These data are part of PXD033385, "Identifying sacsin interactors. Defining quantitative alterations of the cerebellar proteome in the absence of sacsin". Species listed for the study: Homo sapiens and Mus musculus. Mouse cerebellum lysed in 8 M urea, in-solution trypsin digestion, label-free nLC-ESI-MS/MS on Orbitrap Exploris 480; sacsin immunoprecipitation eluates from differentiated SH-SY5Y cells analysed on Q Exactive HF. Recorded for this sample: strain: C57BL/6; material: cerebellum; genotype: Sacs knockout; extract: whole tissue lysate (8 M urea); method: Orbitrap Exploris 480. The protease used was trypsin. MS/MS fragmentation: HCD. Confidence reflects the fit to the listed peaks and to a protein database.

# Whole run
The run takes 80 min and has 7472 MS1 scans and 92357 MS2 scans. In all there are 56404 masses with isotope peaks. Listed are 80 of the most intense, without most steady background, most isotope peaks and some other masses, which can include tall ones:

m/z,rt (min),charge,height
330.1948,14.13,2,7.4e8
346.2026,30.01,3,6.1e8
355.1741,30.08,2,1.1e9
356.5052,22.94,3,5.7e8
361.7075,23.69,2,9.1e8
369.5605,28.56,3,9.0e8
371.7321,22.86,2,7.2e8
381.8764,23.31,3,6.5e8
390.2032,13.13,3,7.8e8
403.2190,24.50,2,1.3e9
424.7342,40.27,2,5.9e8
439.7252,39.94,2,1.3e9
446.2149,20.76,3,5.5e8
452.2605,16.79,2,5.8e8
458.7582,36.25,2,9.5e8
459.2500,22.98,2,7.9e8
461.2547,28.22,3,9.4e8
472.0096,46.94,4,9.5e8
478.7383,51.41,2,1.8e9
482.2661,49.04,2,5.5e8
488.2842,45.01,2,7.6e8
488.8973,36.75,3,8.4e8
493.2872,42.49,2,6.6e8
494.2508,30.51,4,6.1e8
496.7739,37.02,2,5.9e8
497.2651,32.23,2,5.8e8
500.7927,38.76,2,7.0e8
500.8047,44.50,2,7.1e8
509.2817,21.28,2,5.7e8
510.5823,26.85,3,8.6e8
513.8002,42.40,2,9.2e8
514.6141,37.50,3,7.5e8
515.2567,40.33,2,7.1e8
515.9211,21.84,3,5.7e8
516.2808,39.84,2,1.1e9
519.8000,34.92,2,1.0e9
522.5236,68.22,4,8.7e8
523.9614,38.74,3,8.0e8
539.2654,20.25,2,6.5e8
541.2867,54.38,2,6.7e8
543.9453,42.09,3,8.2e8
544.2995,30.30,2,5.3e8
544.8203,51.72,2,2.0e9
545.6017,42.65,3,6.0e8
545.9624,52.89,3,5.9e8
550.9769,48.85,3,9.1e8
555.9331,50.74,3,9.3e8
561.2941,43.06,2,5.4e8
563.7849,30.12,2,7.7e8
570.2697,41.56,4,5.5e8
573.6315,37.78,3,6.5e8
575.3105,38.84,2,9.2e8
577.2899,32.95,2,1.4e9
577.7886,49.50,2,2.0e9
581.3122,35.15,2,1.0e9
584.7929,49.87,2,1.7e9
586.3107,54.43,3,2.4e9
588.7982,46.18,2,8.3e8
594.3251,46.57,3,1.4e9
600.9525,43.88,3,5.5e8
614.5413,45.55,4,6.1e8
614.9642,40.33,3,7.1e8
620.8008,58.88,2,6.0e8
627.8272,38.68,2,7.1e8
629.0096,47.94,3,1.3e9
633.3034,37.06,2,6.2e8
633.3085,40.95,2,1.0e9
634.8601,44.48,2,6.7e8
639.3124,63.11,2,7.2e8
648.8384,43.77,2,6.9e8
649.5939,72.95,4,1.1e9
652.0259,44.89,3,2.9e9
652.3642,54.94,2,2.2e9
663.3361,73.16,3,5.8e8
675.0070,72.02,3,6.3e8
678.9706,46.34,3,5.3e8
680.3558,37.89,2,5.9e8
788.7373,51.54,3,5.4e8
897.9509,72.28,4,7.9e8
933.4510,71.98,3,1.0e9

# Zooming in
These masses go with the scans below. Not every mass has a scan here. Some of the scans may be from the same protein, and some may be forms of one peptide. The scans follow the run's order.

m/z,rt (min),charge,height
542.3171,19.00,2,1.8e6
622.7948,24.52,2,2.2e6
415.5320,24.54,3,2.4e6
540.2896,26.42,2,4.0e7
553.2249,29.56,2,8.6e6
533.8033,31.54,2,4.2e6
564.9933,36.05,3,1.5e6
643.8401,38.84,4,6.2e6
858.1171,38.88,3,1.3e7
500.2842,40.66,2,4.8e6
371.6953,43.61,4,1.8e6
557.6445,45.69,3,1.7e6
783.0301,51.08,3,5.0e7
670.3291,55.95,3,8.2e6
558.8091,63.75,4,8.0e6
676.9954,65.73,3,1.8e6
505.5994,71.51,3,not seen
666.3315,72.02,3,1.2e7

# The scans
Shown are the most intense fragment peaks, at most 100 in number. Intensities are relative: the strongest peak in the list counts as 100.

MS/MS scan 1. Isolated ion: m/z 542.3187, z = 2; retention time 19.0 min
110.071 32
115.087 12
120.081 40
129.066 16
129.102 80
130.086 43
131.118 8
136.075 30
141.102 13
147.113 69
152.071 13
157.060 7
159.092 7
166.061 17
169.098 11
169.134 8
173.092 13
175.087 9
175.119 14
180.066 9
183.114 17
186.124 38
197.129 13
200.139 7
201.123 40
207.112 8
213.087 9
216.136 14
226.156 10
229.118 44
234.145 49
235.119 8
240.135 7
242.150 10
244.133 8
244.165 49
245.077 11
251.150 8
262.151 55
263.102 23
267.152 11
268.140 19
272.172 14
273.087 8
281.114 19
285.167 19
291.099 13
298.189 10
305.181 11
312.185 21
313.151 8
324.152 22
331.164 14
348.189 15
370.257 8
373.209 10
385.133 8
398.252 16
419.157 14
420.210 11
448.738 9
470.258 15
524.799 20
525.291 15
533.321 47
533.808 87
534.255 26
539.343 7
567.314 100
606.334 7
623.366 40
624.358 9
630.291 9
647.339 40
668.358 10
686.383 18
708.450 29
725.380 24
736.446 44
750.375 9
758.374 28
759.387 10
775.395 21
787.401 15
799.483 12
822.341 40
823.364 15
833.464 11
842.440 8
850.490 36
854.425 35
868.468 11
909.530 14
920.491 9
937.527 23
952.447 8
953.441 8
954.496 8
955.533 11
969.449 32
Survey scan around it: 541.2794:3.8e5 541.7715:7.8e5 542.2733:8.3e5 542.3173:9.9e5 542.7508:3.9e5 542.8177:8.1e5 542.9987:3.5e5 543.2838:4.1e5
Peptide: QRLPQLNSK (near certain, 99%)
From: Phytanoyl-CoA hydroxylase-interacting protein-like (Phyhipl, Q8BGT8)
Fragment assignments: 129.102: y1-H2O, 130.086: y1-NH3, 147.113: y1, 216.136: y2-H2O, 234.145: y2, 268.140: b2-NH3, 285.167: b2, 312.185: b5²⁺, 331.164: y3-NH3, 348.189: y3, 370.257: a3, 398.252: b3, 533.808: precursor-NH3²⁺, 606.334: b5-NH3, 623.366: b5, 686.383: y6, 708.450: a6, 736.446: b6, 833.464: b7-NH3, 850.490: b7, 909.530: a8, 920.491: b8-NH3, 937.527: b8

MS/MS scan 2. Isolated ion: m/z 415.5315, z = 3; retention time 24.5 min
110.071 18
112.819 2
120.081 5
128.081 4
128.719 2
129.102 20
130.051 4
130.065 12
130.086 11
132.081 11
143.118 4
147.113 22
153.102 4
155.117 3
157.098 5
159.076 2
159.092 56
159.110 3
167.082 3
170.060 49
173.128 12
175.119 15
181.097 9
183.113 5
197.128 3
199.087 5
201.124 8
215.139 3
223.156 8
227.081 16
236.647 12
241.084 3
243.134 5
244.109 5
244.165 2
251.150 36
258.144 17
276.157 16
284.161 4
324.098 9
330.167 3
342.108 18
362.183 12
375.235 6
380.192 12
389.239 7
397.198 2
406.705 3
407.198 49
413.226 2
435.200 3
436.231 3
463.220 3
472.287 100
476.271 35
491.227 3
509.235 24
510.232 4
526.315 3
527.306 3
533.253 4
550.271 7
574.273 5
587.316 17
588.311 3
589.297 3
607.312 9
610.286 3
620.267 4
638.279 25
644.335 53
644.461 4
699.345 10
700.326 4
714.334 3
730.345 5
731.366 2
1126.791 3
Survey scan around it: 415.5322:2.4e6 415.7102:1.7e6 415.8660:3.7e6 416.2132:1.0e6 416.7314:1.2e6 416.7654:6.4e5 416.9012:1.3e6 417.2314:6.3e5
Peptide: HLEEEMSLEK (near certain, 99%)
From: Synaptojanin-1 (Synj1, Q8CHC4)
Fragment assignments: 110.071: H immonium, 129.102: y1-H2O, 130.086: y1-NH3, 147.113: y1, 223.156: a2, 251.150: b2, 258.144: y2-H2O, 276.157: y2, 330.167: internal-SLE, 362.183: b3-H2O, 380.192: b3, 389.239: y3, 476.271: y4, 491.227: b4-H2O, 509.235: b4, 589.297: y5-H2O, 607.312: y5, 610.286: a5, 620.267: b5-H2O, 638.279: b5
Likely interfering peptide: WGDPVTR, 2+, precursor 415.71. Ions: 175.119: y1, 244.109: b2, 375.235: y3, 472.287: y4, 587.316: y5, 644.335: y6

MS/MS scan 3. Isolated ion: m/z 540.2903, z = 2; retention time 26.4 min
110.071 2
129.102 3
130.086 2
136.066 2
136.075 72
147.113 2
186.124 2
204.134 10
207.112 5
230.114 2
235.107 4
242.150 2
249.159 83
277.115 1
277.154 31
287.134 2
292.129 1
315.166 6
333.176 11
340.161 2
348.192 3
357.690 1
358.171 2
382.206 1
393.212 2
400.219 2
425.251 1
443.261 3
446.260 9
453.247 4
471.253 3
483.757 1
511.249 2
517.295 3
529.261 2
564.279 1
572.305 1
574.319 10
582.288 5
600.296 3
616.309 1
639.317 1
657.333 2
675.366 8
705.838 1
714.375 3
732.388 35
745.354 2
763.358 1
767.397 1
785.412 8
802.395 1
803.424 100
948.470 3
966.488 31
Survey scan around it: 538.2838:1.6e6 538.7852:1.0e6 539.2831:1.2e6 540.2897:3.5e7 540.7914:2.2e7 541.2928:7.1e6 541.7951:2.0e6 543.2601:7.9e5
Peptide: IYAGTGALEGK (near certain, 99%)
From: Synaptojanin-1 (Synj1, Q8CHC4)
Fragment assignments: 129.102: y1-H2O, 130.086: y1-NH3, 136.075: Y immonium, 147.113: y1, 186.124: y2-H2O, 204.134: y2, 207.112: internal-YA-CO, 230.114: internal-AGT, 235.107: internal-YA, 242.150: internal-GAL, 249.159: a2, 277.154: b2, 287.134: internal-AGTG, 292.129: internal-YAG, 315.166: y3-H2O, 333.176: y3, 348.192: b3, 357.690: y8-H2O²⁺, 393.212: y9-H2O²⁺, 446.260: y4, 517.295: y5, 574.319: y6, 616.309: b7-H2O, 675.366: y7, 714.375: y8-H2O, 732.388: y8, 785.412: y9-H2O, 803.424: y9, 948.470: y10-H2O, 966.488: y10

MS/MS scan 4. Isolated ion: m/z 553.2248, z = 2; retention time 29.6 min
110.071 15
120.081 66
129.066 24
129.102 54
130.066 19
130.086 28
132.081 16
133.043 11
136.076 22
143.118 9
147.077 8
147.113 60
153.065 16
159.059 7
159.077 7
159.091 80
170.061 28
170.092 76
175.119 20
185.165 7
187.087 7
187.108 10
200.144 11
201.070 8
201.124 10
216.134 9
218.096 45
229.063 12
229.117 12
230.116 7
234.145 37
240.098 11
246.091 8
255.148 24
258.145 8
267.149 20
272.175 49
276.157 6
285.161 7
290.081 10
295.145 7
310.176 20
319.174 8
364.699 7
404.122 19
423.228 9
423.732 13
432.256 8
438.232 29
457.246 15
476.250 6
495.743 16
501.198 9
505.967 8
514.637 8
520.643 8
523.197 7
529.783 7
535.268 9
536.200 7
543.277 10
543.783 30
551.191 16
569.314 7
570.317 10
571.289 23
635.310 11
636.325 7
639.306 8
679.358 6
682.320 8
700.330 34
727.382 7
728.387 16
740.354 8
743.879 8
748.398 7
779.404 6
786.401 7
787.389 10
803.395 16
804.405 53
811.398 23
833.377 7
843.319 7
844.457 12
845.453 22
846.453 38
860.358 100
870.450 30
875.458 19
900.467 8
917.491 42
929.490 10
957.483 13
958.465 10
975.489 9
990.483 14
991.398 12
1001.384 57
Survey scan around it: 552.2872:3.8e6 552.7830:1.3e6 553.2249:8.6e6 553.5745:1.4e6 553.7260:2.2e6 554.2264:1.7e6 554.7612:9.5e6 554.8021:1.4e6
Peptide: NMC(+57.02)ENFYK (near certain, 99%)
From: Synaptojanin-1 (Synj1, Q8CHC4)
Fragment assignments: 120.081: F immonium, 129.102: y1-H2O, 130.086: y1-NH3, 133.043: C(cam) immonium, 136.076: Y immonium, 147.113: y1, 218.096: a2, 229.063: b2-NH3, 246.091: b2, 310.176: y2, 404.122: internal-C(+57.02)EN, 457.246: y3, 551.191: internal-C(+57.02)ENF, 571.289: y4, 682.320: y5-H2O, 700.330: y5, 860.358: y6, 991.398: y7

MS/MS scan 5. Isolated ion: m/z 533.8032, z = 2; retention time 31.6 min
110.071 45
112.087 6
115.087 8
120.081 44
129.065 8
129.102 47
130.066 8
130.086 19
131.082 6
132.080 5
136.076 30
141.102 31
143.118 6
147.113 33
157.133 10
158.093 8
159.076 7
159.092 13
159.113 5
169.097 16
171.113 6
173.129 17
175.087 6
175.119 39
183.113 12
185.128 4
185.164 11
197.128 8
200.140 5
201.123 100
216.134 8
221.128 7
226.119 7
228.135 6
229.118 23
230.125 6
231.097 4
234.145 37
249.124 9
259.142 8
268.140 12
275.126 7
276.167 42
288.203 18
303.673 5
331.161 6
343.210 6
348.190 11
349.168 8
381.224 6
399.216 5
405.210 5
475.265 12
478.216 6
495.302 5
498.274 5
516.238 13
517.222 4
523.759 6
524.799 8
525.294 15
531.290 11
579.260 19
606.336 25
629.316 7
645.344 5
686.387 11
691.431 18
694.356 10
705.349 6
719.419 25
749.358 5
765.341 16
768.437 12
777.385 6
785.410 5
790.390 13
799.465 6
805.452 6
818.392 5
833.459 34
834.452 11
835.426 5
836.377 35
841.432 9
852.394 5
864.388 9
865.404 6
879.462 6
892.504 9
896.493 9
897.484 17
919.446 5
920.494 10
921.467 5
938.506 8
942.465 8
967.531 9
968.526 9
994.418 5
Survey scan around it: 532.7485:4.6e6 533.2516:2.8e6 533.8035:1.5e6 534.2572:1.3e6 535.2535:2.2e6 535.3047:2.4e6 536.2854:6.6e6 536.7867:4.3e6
Against scan 1, this peptide measures about 17.03 Da lighter. Shared peaks include scan 1's y1, y2, y3 and y6. Shifted by that mass, divided by the ion's charge: scan 1's b2 to 268.140, b3 to 381.224, b5 to 606.336, b5²⁺ to 303.673, b6 to 719.419.
Peptide: (-17.03)-QRLPQLNSK (near certain, 99%)
From: Phytanoyl-CoA hydroxylase-interacting protein-like (Phyhipl, Q8BGT8)
Fragment assignments: 112.087: R-NH3 immonium, 129.102: y1-H2O, 130.086: y1-NH3, 147.113: y1, 216.134: y2-H2O, 234.145: y2, 268.140: b2, 303.673: b5²⁺, 331.161: y3-NH3, 348.190: y3, 381.224: b3, 495.302: internal-RLPQ, 524.799: precursor-H2O²⁺, 525.294: precursor-NH3²⁺, 606.336: b5, 686.387: y6, 719.419: b6, 799.465: y7, 833.459: b7, 892.504: a8, 920.494: b8
Likely interfering peptide: DIAWTEDSK, 2+, precursor 532.75. Ions: 229.118: b2, 478.216: y4, 579.260: y5, 765.341: y6, 836.377: y7

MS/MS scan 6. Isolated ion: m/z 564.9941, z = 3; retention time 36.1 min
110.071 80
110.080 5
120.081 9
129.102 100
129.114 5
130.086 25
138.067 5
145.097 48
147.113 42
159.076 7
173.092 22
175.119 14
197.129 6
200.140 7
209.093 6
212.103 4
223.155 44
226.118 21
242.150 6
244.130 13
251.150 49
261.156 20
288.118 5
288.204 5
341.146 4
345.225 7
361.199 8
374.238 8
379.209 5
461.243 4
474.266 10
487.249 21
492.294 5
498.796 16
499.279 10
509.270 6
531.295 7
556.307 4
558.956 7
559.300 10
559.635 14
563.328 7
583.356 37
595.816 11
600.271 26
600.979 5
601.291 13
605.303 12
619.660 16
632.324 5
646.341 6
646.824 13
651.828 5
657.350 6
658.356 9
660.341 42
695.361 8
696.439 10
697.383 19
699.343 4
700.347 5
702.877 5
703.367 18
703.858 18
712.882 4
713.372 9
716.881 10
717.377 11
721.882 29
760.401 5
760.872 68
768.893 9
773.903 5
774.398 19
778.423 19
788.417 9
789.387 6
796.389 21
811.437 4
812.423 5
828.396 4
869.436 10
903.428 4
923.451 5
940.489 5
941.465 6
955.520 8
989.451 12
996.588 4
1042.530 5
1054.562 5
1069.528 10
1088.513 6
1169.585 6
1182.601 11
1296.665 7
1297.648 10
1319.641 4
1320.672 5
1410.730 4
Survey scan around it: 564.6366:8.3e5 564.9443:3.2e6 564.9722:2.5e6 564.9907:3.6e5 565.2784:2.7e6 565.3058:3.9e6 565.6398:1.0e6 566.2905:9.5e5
Peptide: VRLVDIKGDPIPNEK (near certain, 98%)
From: Murinoglobulin-1 (Mug1, P28665)
Fragment assignments: 120.081: b2-NH3²⁺, 129.102: y1-H2O, 129.114: R immonium, 130.086: y1-NH3, 147.113: y1, 244.130: y4²⁺, 487.249: y4, 498.796: b9²⁺, 583.356: b5, 696.439: b6, 697.383: y6, 812.423: y7, 869.436: y8, 996.588: b9
Likely interfering peptide: TADLTRDSEVMEVAR, 3+, precursor 564.94. Ions: 173.092: b2, 175.119: y1, 288.118: b3, 345.225: y3, 474.266: y4, 658.356: b6, 989.451: b9

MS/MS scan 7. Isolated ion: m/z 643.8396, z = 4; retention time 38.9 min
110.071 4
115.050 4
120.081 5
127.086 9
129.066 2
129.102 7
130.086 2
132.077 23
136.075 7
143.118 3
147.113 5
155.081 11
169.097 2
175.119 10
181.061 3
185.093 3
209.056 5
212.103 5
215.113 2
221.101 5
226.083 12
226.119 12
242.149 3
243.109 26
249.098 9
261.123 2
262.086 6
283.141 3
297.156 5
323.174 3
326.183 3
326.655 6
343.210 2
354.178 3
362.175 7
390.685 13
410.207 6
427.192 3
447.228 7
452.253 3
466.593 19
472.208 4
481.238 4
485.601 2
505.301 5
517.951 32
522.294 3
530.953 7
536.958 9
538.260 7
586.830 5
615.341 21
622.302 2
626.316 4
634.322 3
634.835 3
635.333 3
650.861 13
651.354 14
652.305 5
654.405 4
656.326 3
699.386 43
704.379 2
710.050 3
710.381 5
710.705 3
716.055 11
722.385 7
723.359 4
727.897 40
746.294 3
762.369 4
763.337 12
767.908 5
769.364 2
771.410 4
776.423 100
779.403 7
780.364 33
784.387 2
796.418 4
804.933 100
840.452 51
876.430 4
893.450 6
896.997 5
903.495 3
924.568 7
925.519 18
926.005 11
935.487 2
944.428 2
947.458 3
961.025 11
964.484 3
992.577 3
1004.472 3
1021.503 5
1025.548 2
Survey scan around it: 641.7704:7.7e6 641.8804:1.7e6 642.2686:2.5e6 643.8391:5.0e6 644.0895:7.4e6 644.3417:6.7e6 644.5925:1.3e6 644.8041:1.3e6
Peptide: NQPSPQAGLAGPGPAGYGAARPTIPAR (near certain, 99%)
From: Synaptojanin-1 (Synj1, Q8CHC4)
Fragment assignments: 127.086: internal-GP-CO, 129.066: internal-AG, 136.075: Y immonium, 155.081: internal-GP, 169.097: internal-PA, 175.119: y1, 185.093: internal-PS, 212.103: internal-GPG, 215.113: a2, 226.083: b2-NH3, 226.119: internal-QP, 242.149: internal-AGL, 243.109: b2, 283.141: internal-AGPG, 297.156: internal-PQA, 323.174: internal-PGPA, 326.183: y3-NH3, 343.210: y3, 354.178: internal-PQAG, 427.192: b4, 466.593: y14³⁺, 481.238: internal-PSPQA, 485.601: y15³⁺, 505.301: y10²⁺, 517.951: y16³⁺, 536.958: y17³⁺, 538.260: internal-PSPQAG, 586.830: y11²⁺, 615.341: y12²⁺, 650.861: y13²⁺, 652.305: b6, 699.386: y14²⁺, 716.055: y23³⁺, 727.897: y15²⁺, 763.337: b8-NH3, 767.908: y16-NH3²⁺, 776.423: y16²⁺, 780.364: b8, 796.418: y17-NH3²⁺, 804.933: y17²⁺, 840.452: y18²⁺, 893.450: b9, 896.997: y19²⁺, 947.458: b10-NH3, 961.025: y21²⁺, 964.484: b10, 1004.472: b11-NH3, 1021.503: b11

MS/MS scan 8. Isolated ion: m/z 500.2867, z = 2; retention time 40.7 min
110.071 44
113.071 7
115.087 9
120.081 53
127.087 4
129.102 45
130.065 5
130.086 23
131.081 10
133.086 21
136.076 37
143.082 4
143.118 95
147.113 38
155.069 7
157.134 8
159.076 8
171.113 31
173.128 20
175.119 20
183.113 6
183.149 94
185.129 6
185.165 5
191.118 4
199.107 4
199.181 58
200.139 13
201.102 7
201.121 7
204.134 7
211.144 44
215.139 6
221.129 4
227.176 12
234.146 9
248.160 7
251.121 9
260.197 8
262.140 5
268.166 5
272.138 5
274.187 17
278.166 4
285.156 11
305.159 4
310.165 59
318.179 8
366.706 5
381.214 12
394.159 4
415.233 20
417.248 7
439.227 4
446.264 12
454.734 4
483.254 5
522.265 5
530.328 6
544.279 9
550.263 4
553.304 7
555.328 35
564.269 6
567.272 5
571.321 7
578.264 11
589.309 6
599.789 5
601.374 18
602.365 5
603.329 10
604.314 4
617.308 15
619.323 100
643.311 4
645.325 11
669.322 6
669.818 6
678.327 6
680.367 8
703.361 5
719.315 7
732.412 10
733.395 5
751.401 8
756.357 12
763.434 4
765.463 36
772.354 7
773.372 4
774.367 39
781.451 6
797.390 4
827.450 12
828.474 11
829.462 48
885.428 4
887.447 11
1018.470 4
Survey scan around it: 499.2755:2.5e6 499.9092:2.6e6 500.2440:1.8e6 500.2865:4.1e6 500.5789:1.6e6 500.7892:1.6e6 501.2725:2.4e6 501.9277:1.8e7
Peptide: AVPLPM(+15.99)TVR (near certain, 99%)
From: Phytanoyl-CoA hydroxylase-interacting protein-like (Phyhipl, Q8BGT8) (or a close relative)
Fragment assignments: 143.118: a2, 171.113: b2, 175.119: y1, 268.166: b3, 274.187: y2, 278.166: y5-CH4SO²⁺, 310.165: y5²⁺, 366.706: y6²⁺, 415.233: y7²⁺, 522.265: y4, 555.328: y5-CH4SO, 619.323: y5, 732.412: y6, 765.463: y7-CH4SO, 829.462: y7
Likely interfering peptide: LIETYFSK, 2+, precursor 500.77. Ions: 147.113: y1, 227.176: b2, 234.146: y2, 381.214: y3, 544.279: y4, 645.325: y5, 774.367: y6, 887.447: y7

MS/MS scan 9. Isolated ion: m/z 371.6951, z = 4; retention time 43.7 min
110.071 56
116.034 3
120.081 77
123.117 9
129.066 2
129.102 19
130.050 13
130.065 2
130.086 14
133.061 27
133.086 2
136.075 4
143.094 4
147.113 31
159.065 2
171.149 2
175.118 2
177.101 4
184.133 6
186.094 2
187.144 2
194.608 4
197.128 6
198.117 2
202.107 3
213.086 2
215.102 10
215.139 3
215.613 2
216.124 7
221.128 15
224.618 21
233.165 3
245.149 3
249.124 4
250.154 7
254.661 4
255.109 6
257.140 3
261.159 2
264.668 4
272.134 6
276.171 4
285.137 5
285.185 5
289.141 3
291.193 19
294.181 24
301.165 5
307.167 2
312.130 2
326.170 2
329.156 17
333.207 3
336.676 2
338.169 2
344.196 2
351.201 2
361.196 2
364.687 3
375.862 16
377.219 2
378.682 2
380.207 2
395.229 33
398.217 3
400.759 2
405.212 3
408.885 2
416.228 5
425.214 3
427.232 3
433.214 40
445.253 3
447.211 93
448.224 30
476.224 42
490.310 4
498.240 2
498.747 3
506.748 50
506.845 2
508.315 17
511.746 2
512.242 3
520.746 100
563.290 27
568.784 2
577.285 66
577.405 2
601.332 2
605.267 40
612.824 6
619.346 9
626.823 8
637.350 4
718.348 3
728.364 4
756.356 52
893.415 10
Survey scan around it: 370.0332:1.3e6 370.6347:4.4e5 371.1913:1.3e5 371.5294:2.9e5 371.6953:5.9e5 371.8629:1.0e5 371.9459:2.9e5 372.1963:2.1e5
Peptide: FREWHHFLVVN (near certain, 99%)
From: Phosphatidylethanolamine-binding protein 1 (Pebp1, P70296)
Fragment assignments: 110.071: H immonium, 116.034: y1-NH3, 120.081: F immonium, 133.061: y1, 215.102: y2-NH3, 233.165: internal-FL-CO, 257.140: internal-HF-CO, 261.159: internal-FL, 285.137: internal-HF, 378.682: b5²⁺, 398.217: internal-HFL, 433.214: b3, 447.211: b6²⁺, 520.746: b7²⁺, 577.285: b8²⁺, 626.823: b9²⁺, 728.364: a5, 756.356: b5, 893.415: b6

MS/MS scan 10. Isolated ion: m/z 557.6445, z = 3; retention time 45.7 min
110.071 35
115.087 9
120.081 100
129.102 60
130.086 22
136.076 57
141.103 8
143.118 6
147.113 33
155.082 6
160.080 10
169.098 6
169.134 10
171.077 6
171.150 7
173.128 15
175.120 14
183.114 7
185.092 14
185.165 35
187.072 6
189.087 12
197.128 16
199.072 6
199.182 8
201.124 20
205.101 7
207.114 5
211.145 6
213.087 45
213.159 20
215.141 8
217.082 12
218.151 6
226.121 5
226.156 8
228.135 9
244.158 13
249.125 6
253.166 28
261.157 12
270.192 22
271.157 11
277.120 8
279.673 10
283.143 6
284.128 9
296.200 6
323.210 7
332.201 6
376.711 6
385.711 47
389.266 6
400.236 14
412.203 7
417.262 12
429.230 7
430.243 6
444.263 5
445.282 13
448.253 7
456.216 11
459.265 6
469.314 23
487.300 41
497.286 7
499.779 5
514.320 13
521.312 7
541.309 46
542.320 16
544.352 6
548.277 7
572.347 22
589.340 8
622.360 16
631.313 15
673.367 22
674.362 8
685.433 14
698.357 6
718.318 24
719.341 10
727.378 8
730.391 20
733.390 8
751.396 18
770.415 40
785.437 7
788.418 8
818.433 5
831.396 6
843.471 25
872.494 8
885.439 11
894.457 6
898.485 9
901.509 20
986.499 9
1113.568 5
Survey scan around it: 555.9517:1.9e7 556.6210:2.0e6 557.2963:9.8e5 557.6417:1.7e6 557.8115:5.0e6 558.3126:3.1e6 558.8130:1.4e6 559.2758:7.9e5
Peptide: LYT(-18.01)LVLTDPDAPSRK (likely, 80%)
From: Phosphatidylethanolamine-binding protein 1 (Pebp1, P70296), if the peptide is right
Fragment assignments: 129.102: y1-H2O, 130.086: y1-NH3, 136.076: Y immonium, 147.113: y1, 271.157: y5-NH3²⁺, 279.673: y5²⁺, 284.128: internal-PDA, 296.200: internal-T(-18.01)LV, 332.201: a3, 376.711: y7-H2O²⁺, 385.711: y7²⁺, 459.265: internal-YT(-18.01)LV, 487.300: y4, 541.309: y5-NH3, 544.352: a5, 572.347: b5, 673.367: y6, 685.433: b6, 770.415: y7, 885.439: y8, 901.509: b8, 986.499: y9, 1113.568: b10

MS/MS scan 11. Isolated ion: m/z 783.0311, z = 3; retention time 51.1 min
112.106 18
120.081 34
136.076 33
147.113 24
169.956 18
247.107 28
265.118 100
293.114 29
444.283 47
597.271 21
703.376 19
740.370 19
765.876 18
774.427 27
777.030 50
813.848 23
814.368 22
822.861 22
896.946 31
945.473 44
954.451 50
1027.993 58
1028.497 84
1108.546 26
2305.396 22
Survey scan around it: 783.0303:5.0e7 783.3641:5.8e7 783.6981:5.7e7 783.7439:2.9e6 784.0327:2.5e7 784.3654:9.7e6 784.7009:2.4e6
Peptide: EYFDYVREHYGNAMQPSIK (near certain, 99%)
From: Phytanoyl-CoA hydroxylase-interacting protein-like (Phyhipl, Q8BGT8)
Fragment assignments: 120.081: F immonium, 136.076: Y immonium, 147.113: y1, 265.118: a2, 293.114: b2, 444.283: y4, 703.376: y6, 765.876: y13²⁺, 774.427: y7, 777.030: precursor-H2O³⁺, 813.848: b13-H2O²⁺, 822.861: b13²⁺, 896.946: y15²⁺, 945.473: y9, 954.451: y16²⁺, 1027.993: y17²⁺, 1028.497: y17²⁺ isotope, 1108.546: y10

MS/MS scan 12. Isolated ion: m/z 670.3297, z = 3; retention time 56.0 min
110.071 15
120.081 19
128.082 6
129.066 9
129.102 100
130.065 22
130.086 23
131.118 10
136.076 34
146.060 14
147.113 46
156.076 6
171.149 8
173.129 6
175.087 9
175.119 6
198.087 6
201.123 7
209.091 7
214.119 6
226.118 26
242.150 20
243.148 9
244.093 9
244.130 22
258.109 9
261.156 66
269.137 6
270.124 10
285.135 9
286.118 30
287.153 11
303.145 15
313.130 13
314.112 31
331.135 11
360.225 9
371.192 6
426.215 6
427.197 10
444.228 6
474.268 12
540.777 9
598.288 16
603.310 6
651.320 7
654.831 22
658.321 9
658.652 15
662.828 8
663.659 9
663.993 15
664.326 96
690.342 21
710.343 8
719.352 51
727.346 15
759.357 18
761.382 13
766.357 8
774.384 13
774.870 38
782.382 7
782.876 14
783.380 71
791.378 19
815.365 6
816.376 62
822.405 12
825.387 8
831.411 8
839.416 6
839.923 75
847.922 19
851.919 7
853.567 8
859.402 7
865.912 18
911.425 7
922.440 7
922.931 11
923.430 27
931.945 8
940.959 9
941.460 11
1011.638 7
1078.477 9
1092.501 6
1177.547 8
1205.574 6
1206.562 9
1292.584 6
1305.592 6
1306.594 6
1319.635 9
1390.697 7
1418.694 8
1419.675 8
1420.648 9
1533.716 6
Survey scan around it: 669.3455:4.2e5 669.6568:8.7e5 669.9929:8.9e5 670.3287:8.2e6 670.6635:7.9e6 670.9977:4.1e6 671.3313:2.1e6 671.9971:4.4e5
Peptide: QW(+15.99)LQEIDRYASENVNK (likely, 75%)
From: Ras-related protein Rab-1B (Rab1b, Q9D1G1) (or a close relative), if the peptide is right
Fragment assignments: 129.102: y1-H2O, 130.086: y1-NH3, 136.076: Y immonium, 147.113: y1, 214.119: internal-NV, 242.150: internal-LQ, 244.093: internal-EN, 244.130: y2-NH3, 258.109: internal-QE, 261.156: y2, 303.145: a2, 313.130: b2-H2O, 314.112: b2-NH3, 360.225: y3, 371.192: internal-LQE, 426.215: b3-H2O, 427.197: b3-NH3, 444.228: b3, 474.268: y4, 540.777: y9²⁺, 598.288: y10²⁺, 603.310: y5, 651.320: b10-H2O²⁺, 654.831: y11²⁺, 664.326: precursor-H2O³⁺, 690.342: y6, 710.343: y12-H2O²⁺, 719.352: y12²⁺, 759.357: b12-H2O²⁺, 761.382: y7, 774.384: y13-H2O²⁺, 774.870: y13-NH3²⁺, 783.380: y13²⁺, 816.376: b13-H2O²⁺, 825.387: b13²⁺, 831.411: y14-NH3²⁺, 839.923: y14²⁺, 865.912: b14-H2O²⁺, 911.425: b7-H2O, 922.931: b15-H2O²⁺, 923.430: b15-NH3²⁺, 931.945: b15²⁺, 940.959: y15²⁺, 941.460: y15²⁺ isotope, 1177.547: y10-H2O, 1319.635: b10, 1419.675: y12-H2O

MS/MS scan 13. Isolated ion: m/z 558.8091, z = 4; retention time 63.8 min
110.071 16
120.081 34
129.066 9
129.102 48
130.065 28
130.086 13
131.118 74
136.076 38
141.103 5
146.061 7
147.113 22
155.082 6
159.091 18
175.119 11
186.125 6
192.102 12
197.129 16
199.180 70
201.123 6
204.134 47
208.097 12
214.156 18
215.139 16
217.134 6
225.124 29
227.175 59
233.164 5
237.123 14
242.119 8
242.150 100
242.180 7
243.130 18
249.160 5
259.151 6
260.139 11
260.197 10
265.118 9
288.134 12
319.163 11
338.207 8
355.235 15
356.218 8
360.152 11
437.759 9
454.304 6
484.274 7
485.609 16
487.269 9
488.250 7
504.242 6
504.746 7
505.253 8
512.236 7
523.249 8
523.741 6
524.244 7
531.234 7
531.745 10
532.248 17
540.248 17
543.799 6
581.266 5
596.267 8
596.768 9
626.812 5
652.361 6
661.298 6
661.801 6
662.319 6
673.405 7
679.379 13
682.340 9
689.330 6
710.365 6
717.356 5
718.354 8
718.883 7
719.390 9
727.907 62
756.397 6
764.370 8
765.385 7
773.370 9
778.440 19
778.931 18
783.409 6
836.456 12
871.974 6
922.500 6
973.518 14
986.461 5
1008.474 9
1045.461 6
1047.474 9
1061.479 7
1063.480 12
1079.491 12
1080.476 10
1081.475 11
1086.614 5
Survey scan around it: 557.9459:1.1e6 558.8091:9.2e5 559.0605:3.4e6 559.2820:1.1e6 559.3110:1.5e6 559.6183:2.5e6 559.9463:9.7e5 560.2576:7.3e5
Peptide: ILYTWTPGTLLHYGRAELK (near certain, 99%)
From: Synaptojanin-1 (Synj1, Q8CHC4)
Fragment assignments: 110.071: H immonium, 129.102: y1-H2O, 130.086: y1-NH3, 136.076: Y immonium, 147.113: y1, 159.091: W immonium, 199.180: a2, 227.175: b2, 260.197: y2, 485.609: y13³⁺, 487.269: y8²⁺, 543.799: y9²⁺, 673.405: y6, 679.379: y12²⁺, 719.390: y13-NH3²⁺, 727.907: y13²⁺, 778.440: y14²⁺, 836.456: y7, 922.500: b16²⁺, 973.518: y8, 1086.614: y9

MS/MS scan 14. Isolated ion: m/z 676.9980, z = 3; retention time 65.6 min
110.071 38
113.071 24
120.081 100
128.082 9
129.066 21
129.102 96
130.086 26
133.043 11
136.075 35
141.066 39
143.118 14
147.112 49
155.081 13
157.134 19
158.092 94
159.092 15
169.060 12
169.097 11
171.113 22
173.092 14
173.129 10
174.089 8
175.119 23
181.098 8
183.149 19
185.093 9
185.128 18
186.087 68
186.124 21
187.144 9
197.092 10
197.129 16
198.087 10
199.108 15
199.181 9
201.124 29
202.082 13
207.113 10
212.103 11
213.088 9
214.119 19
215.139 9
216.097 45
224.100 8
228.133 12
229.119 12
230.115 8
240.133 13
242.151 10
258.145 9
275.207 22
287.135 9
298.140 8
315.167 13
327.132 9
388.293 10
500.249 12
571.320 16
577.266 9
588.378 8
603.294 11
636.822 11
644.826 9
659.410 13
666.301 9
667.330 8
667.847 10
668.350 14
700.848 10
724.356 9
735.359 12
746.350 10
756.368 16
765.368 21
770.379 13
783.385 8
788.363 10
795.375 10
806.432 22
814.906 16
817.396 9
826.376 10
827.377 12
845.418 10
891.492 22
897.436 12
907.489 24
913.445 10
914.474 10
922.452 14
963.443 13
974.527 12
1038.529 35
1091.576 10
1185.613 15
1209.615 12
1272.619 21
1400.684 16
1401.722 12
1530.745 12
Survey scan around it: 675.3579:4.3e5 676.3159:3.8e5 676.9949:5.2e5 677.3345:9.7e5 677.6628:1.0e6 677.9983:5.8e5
Peptide: NATNVEQSFM(+15.99)TMAAEIKK (very likely, 90%)
From: Ras-related protein Rab-1A (Rab1a, P62821)
Fragment assignments: 120.081: F immonium, 129.102: y1-H2O, 130.086: y1-NH3, 147.112: y1, 158.092: a2, 169.060: b2-NH3, 186.087: b2, 275.207: y2, 287.135: b3, 315.167: internal-TNV, 388.293: y3, 500.249: b5, 588.378: y5, 636.822: y11²⁺, 659.410: y6, 700.848: y12²⁺, 756.368: y13-H2O²⁺, 765.368: y13²⁺, 814.906: y14²⁺, 826.376: b8-H2O, 891.492: y8, 913.445: y16-H2O²⁺, 922.452: y16²⁺, 974.527: y9-CH4SO, 1038.529: y9, 1185.613: y10, 1272.619: y11, 1400.684: y12

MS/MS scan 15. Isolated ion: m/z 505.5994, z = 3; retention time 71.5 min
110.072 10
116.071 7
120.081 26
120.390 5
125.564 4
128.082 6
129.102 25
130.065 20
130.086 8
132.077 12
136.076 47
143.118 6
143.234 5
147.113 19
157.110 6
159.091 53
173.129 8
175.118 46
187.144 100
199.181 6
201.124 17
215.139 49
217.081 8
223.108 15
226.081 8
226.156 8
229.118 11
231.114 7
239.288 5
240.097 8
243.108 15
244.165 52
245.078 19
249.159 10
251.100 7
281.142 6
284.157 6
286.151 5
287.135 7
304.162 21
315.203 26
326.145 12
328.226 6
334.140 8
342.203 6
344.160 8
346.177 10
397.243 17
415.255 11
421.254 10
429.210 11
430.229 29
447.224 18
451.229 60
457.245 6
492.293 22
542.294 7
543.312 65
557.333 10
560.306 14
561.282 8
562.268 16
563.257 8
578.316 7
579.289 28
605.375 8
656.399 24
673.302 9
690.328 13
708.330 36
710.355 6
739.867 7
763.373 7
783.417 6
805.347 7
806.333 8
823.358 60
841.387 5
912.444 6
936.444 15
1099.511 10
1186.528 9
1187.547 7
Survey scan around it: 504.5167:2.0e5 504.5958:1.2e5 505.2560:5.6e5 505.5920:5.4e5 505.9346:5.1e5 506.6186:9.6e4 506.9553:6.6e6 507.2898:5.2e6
Peptide: NQTLTDWLLDAPK (near certain, 99%)
From: Synaptojanin-1 (Synj1, Q8CHC4)
Fragment assignments: 129.102: y1-H2O, 130.086: y1-NH3, 147.113: y1, 159.091: W immonium, 226.081: b2-NH3, 226.156: y2-H2O, 243.108: b2, 244.165: y2, 315.203: y3, 326.145: b3-H2O, 342.203: internal-LLD, 344.160: b3, 430.229: y4, 457.245: b4, 543.312: y5, 656.399: y6, 841.387: b7-H2O

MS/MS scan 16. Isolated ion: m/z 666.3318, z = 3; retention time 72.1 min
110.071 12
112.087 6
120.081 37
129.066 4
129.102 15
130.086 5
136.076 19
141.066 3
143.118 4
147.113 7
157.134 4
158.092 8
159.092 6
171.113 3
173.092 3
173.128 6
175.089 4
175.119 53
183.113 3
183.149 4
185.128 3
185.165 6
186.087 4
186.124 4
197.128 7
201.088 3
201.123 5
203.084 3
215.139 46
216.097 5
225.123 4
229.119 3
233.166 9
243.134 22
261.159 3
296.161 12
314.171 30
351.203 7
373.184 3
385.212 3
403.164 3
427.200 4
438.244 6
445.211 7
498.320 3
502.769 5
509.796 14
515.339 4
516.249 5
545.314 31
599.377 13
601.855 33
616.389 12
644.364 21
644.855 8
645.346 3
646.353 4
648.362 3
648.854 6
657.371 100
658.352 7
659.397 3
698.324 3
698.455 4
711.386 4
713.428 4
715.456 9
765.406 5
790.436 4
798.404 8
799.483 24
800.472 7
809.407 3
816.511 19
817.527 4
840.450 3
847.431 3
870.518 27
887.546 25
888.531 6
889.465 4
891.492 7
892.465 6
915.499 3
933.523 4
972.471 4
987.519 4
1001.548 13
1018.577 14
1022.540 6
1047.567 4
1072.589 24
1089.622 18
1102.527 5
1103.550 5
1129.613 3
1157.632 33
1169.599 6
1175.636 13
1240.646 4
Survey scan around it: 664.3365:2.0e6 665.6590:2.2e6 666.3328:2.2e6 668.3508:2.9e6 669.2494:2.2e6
Peptide: NATNVEQAFMTMAAEIKK (very likely, 90%)
From: Ras-related protein Rab-1B (Rab1b, Q9D1G1) (or a close relative)
Fragment assignments: 120.081: F immonium, 129.102: y1-H2O, 130.086: y1-NH3, 147.113: y1, 158.092: a2, 186.087: b2, 502.769: y9-H2O²⁺, 659.397: y6, 790.436: y7, 847.431: y15-NH3²⁺, 891.492: y8, 1022.540: y9, 1169.599: y10, 1240.646: y11

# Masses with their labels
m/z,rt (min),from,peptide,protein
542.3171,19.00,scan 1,QRLPQLNSK,Phyhipl
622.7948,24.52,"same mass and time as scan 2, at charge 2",HLEEEMSLEK,Synj1
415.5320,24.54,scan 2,HLEEEMSLEK,Synj1
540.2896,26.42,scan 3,IYAGTGALEGK,Synj1
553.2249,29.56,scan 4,NMC(+57.02)ENFYK,Synj1
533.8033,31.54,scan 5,(-17.03)-QRLPQLNSK,Phyhipl
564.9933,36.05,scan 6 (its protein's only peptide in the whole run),VRLVDIKGDPIPNEK,Mug1 (rests on one peptide)
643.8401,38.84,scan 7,NQPSPQAGLAGPGPAGYGAARPTIPAR,Synj1
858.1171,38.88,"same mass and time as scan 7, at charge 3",NQPSPQAGLAGPGPAGYGAARPTIPAR,Synj1
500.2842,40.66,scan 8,AVPLPM(+15.99)TVR,Phyhipl (or a close relative)
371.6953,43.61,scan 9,FREWHHFLVVN,Pebp1
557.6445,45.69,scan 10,LYT(-18.01)LVLTDPDAPSRK (uncertain),"Pebp1, if the peptide is right"
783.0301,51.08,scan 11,EYFDYVREHYGNAMQPSIK,Phyhipl
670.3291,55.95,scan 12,QW(+15.99)LQEIDRYASENVNK (uncertain),"Rab1b (or a close relative), if the peptide is right"
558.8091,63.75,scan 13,ILYTWTPGTLLHYGRAELK,Synj1
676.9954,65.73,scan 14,NATNVEQSFM(+15.99)TMAAEIKK,Rab1a
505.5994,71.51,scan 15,NQTLTDWLLDAPK,Synj1
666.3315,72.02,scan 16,NATNVEQAFMTMAAEIKK,Rab1b (or a close relative)

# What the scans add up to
- Scans 1, 5, 8 and 11: 3 peptides of Phytanoyl-CoA hydroxylase-interacting protein-like (Phyhipl, Q8BGT8). These scans cover residues 110-118, 192-210 and 297-305 of its 375 residues. 1 of the peptides could also come from a close relative.
- Scans 2, 3, 4, 7, 13 and 15: 6 peptides of Synaptojanin-1 (Synj1, Q8CHC4). These scans cover residues 439-449, 519-526, 555-567, 837-855, 976-985 and 1172-1198 of its 1574 residues.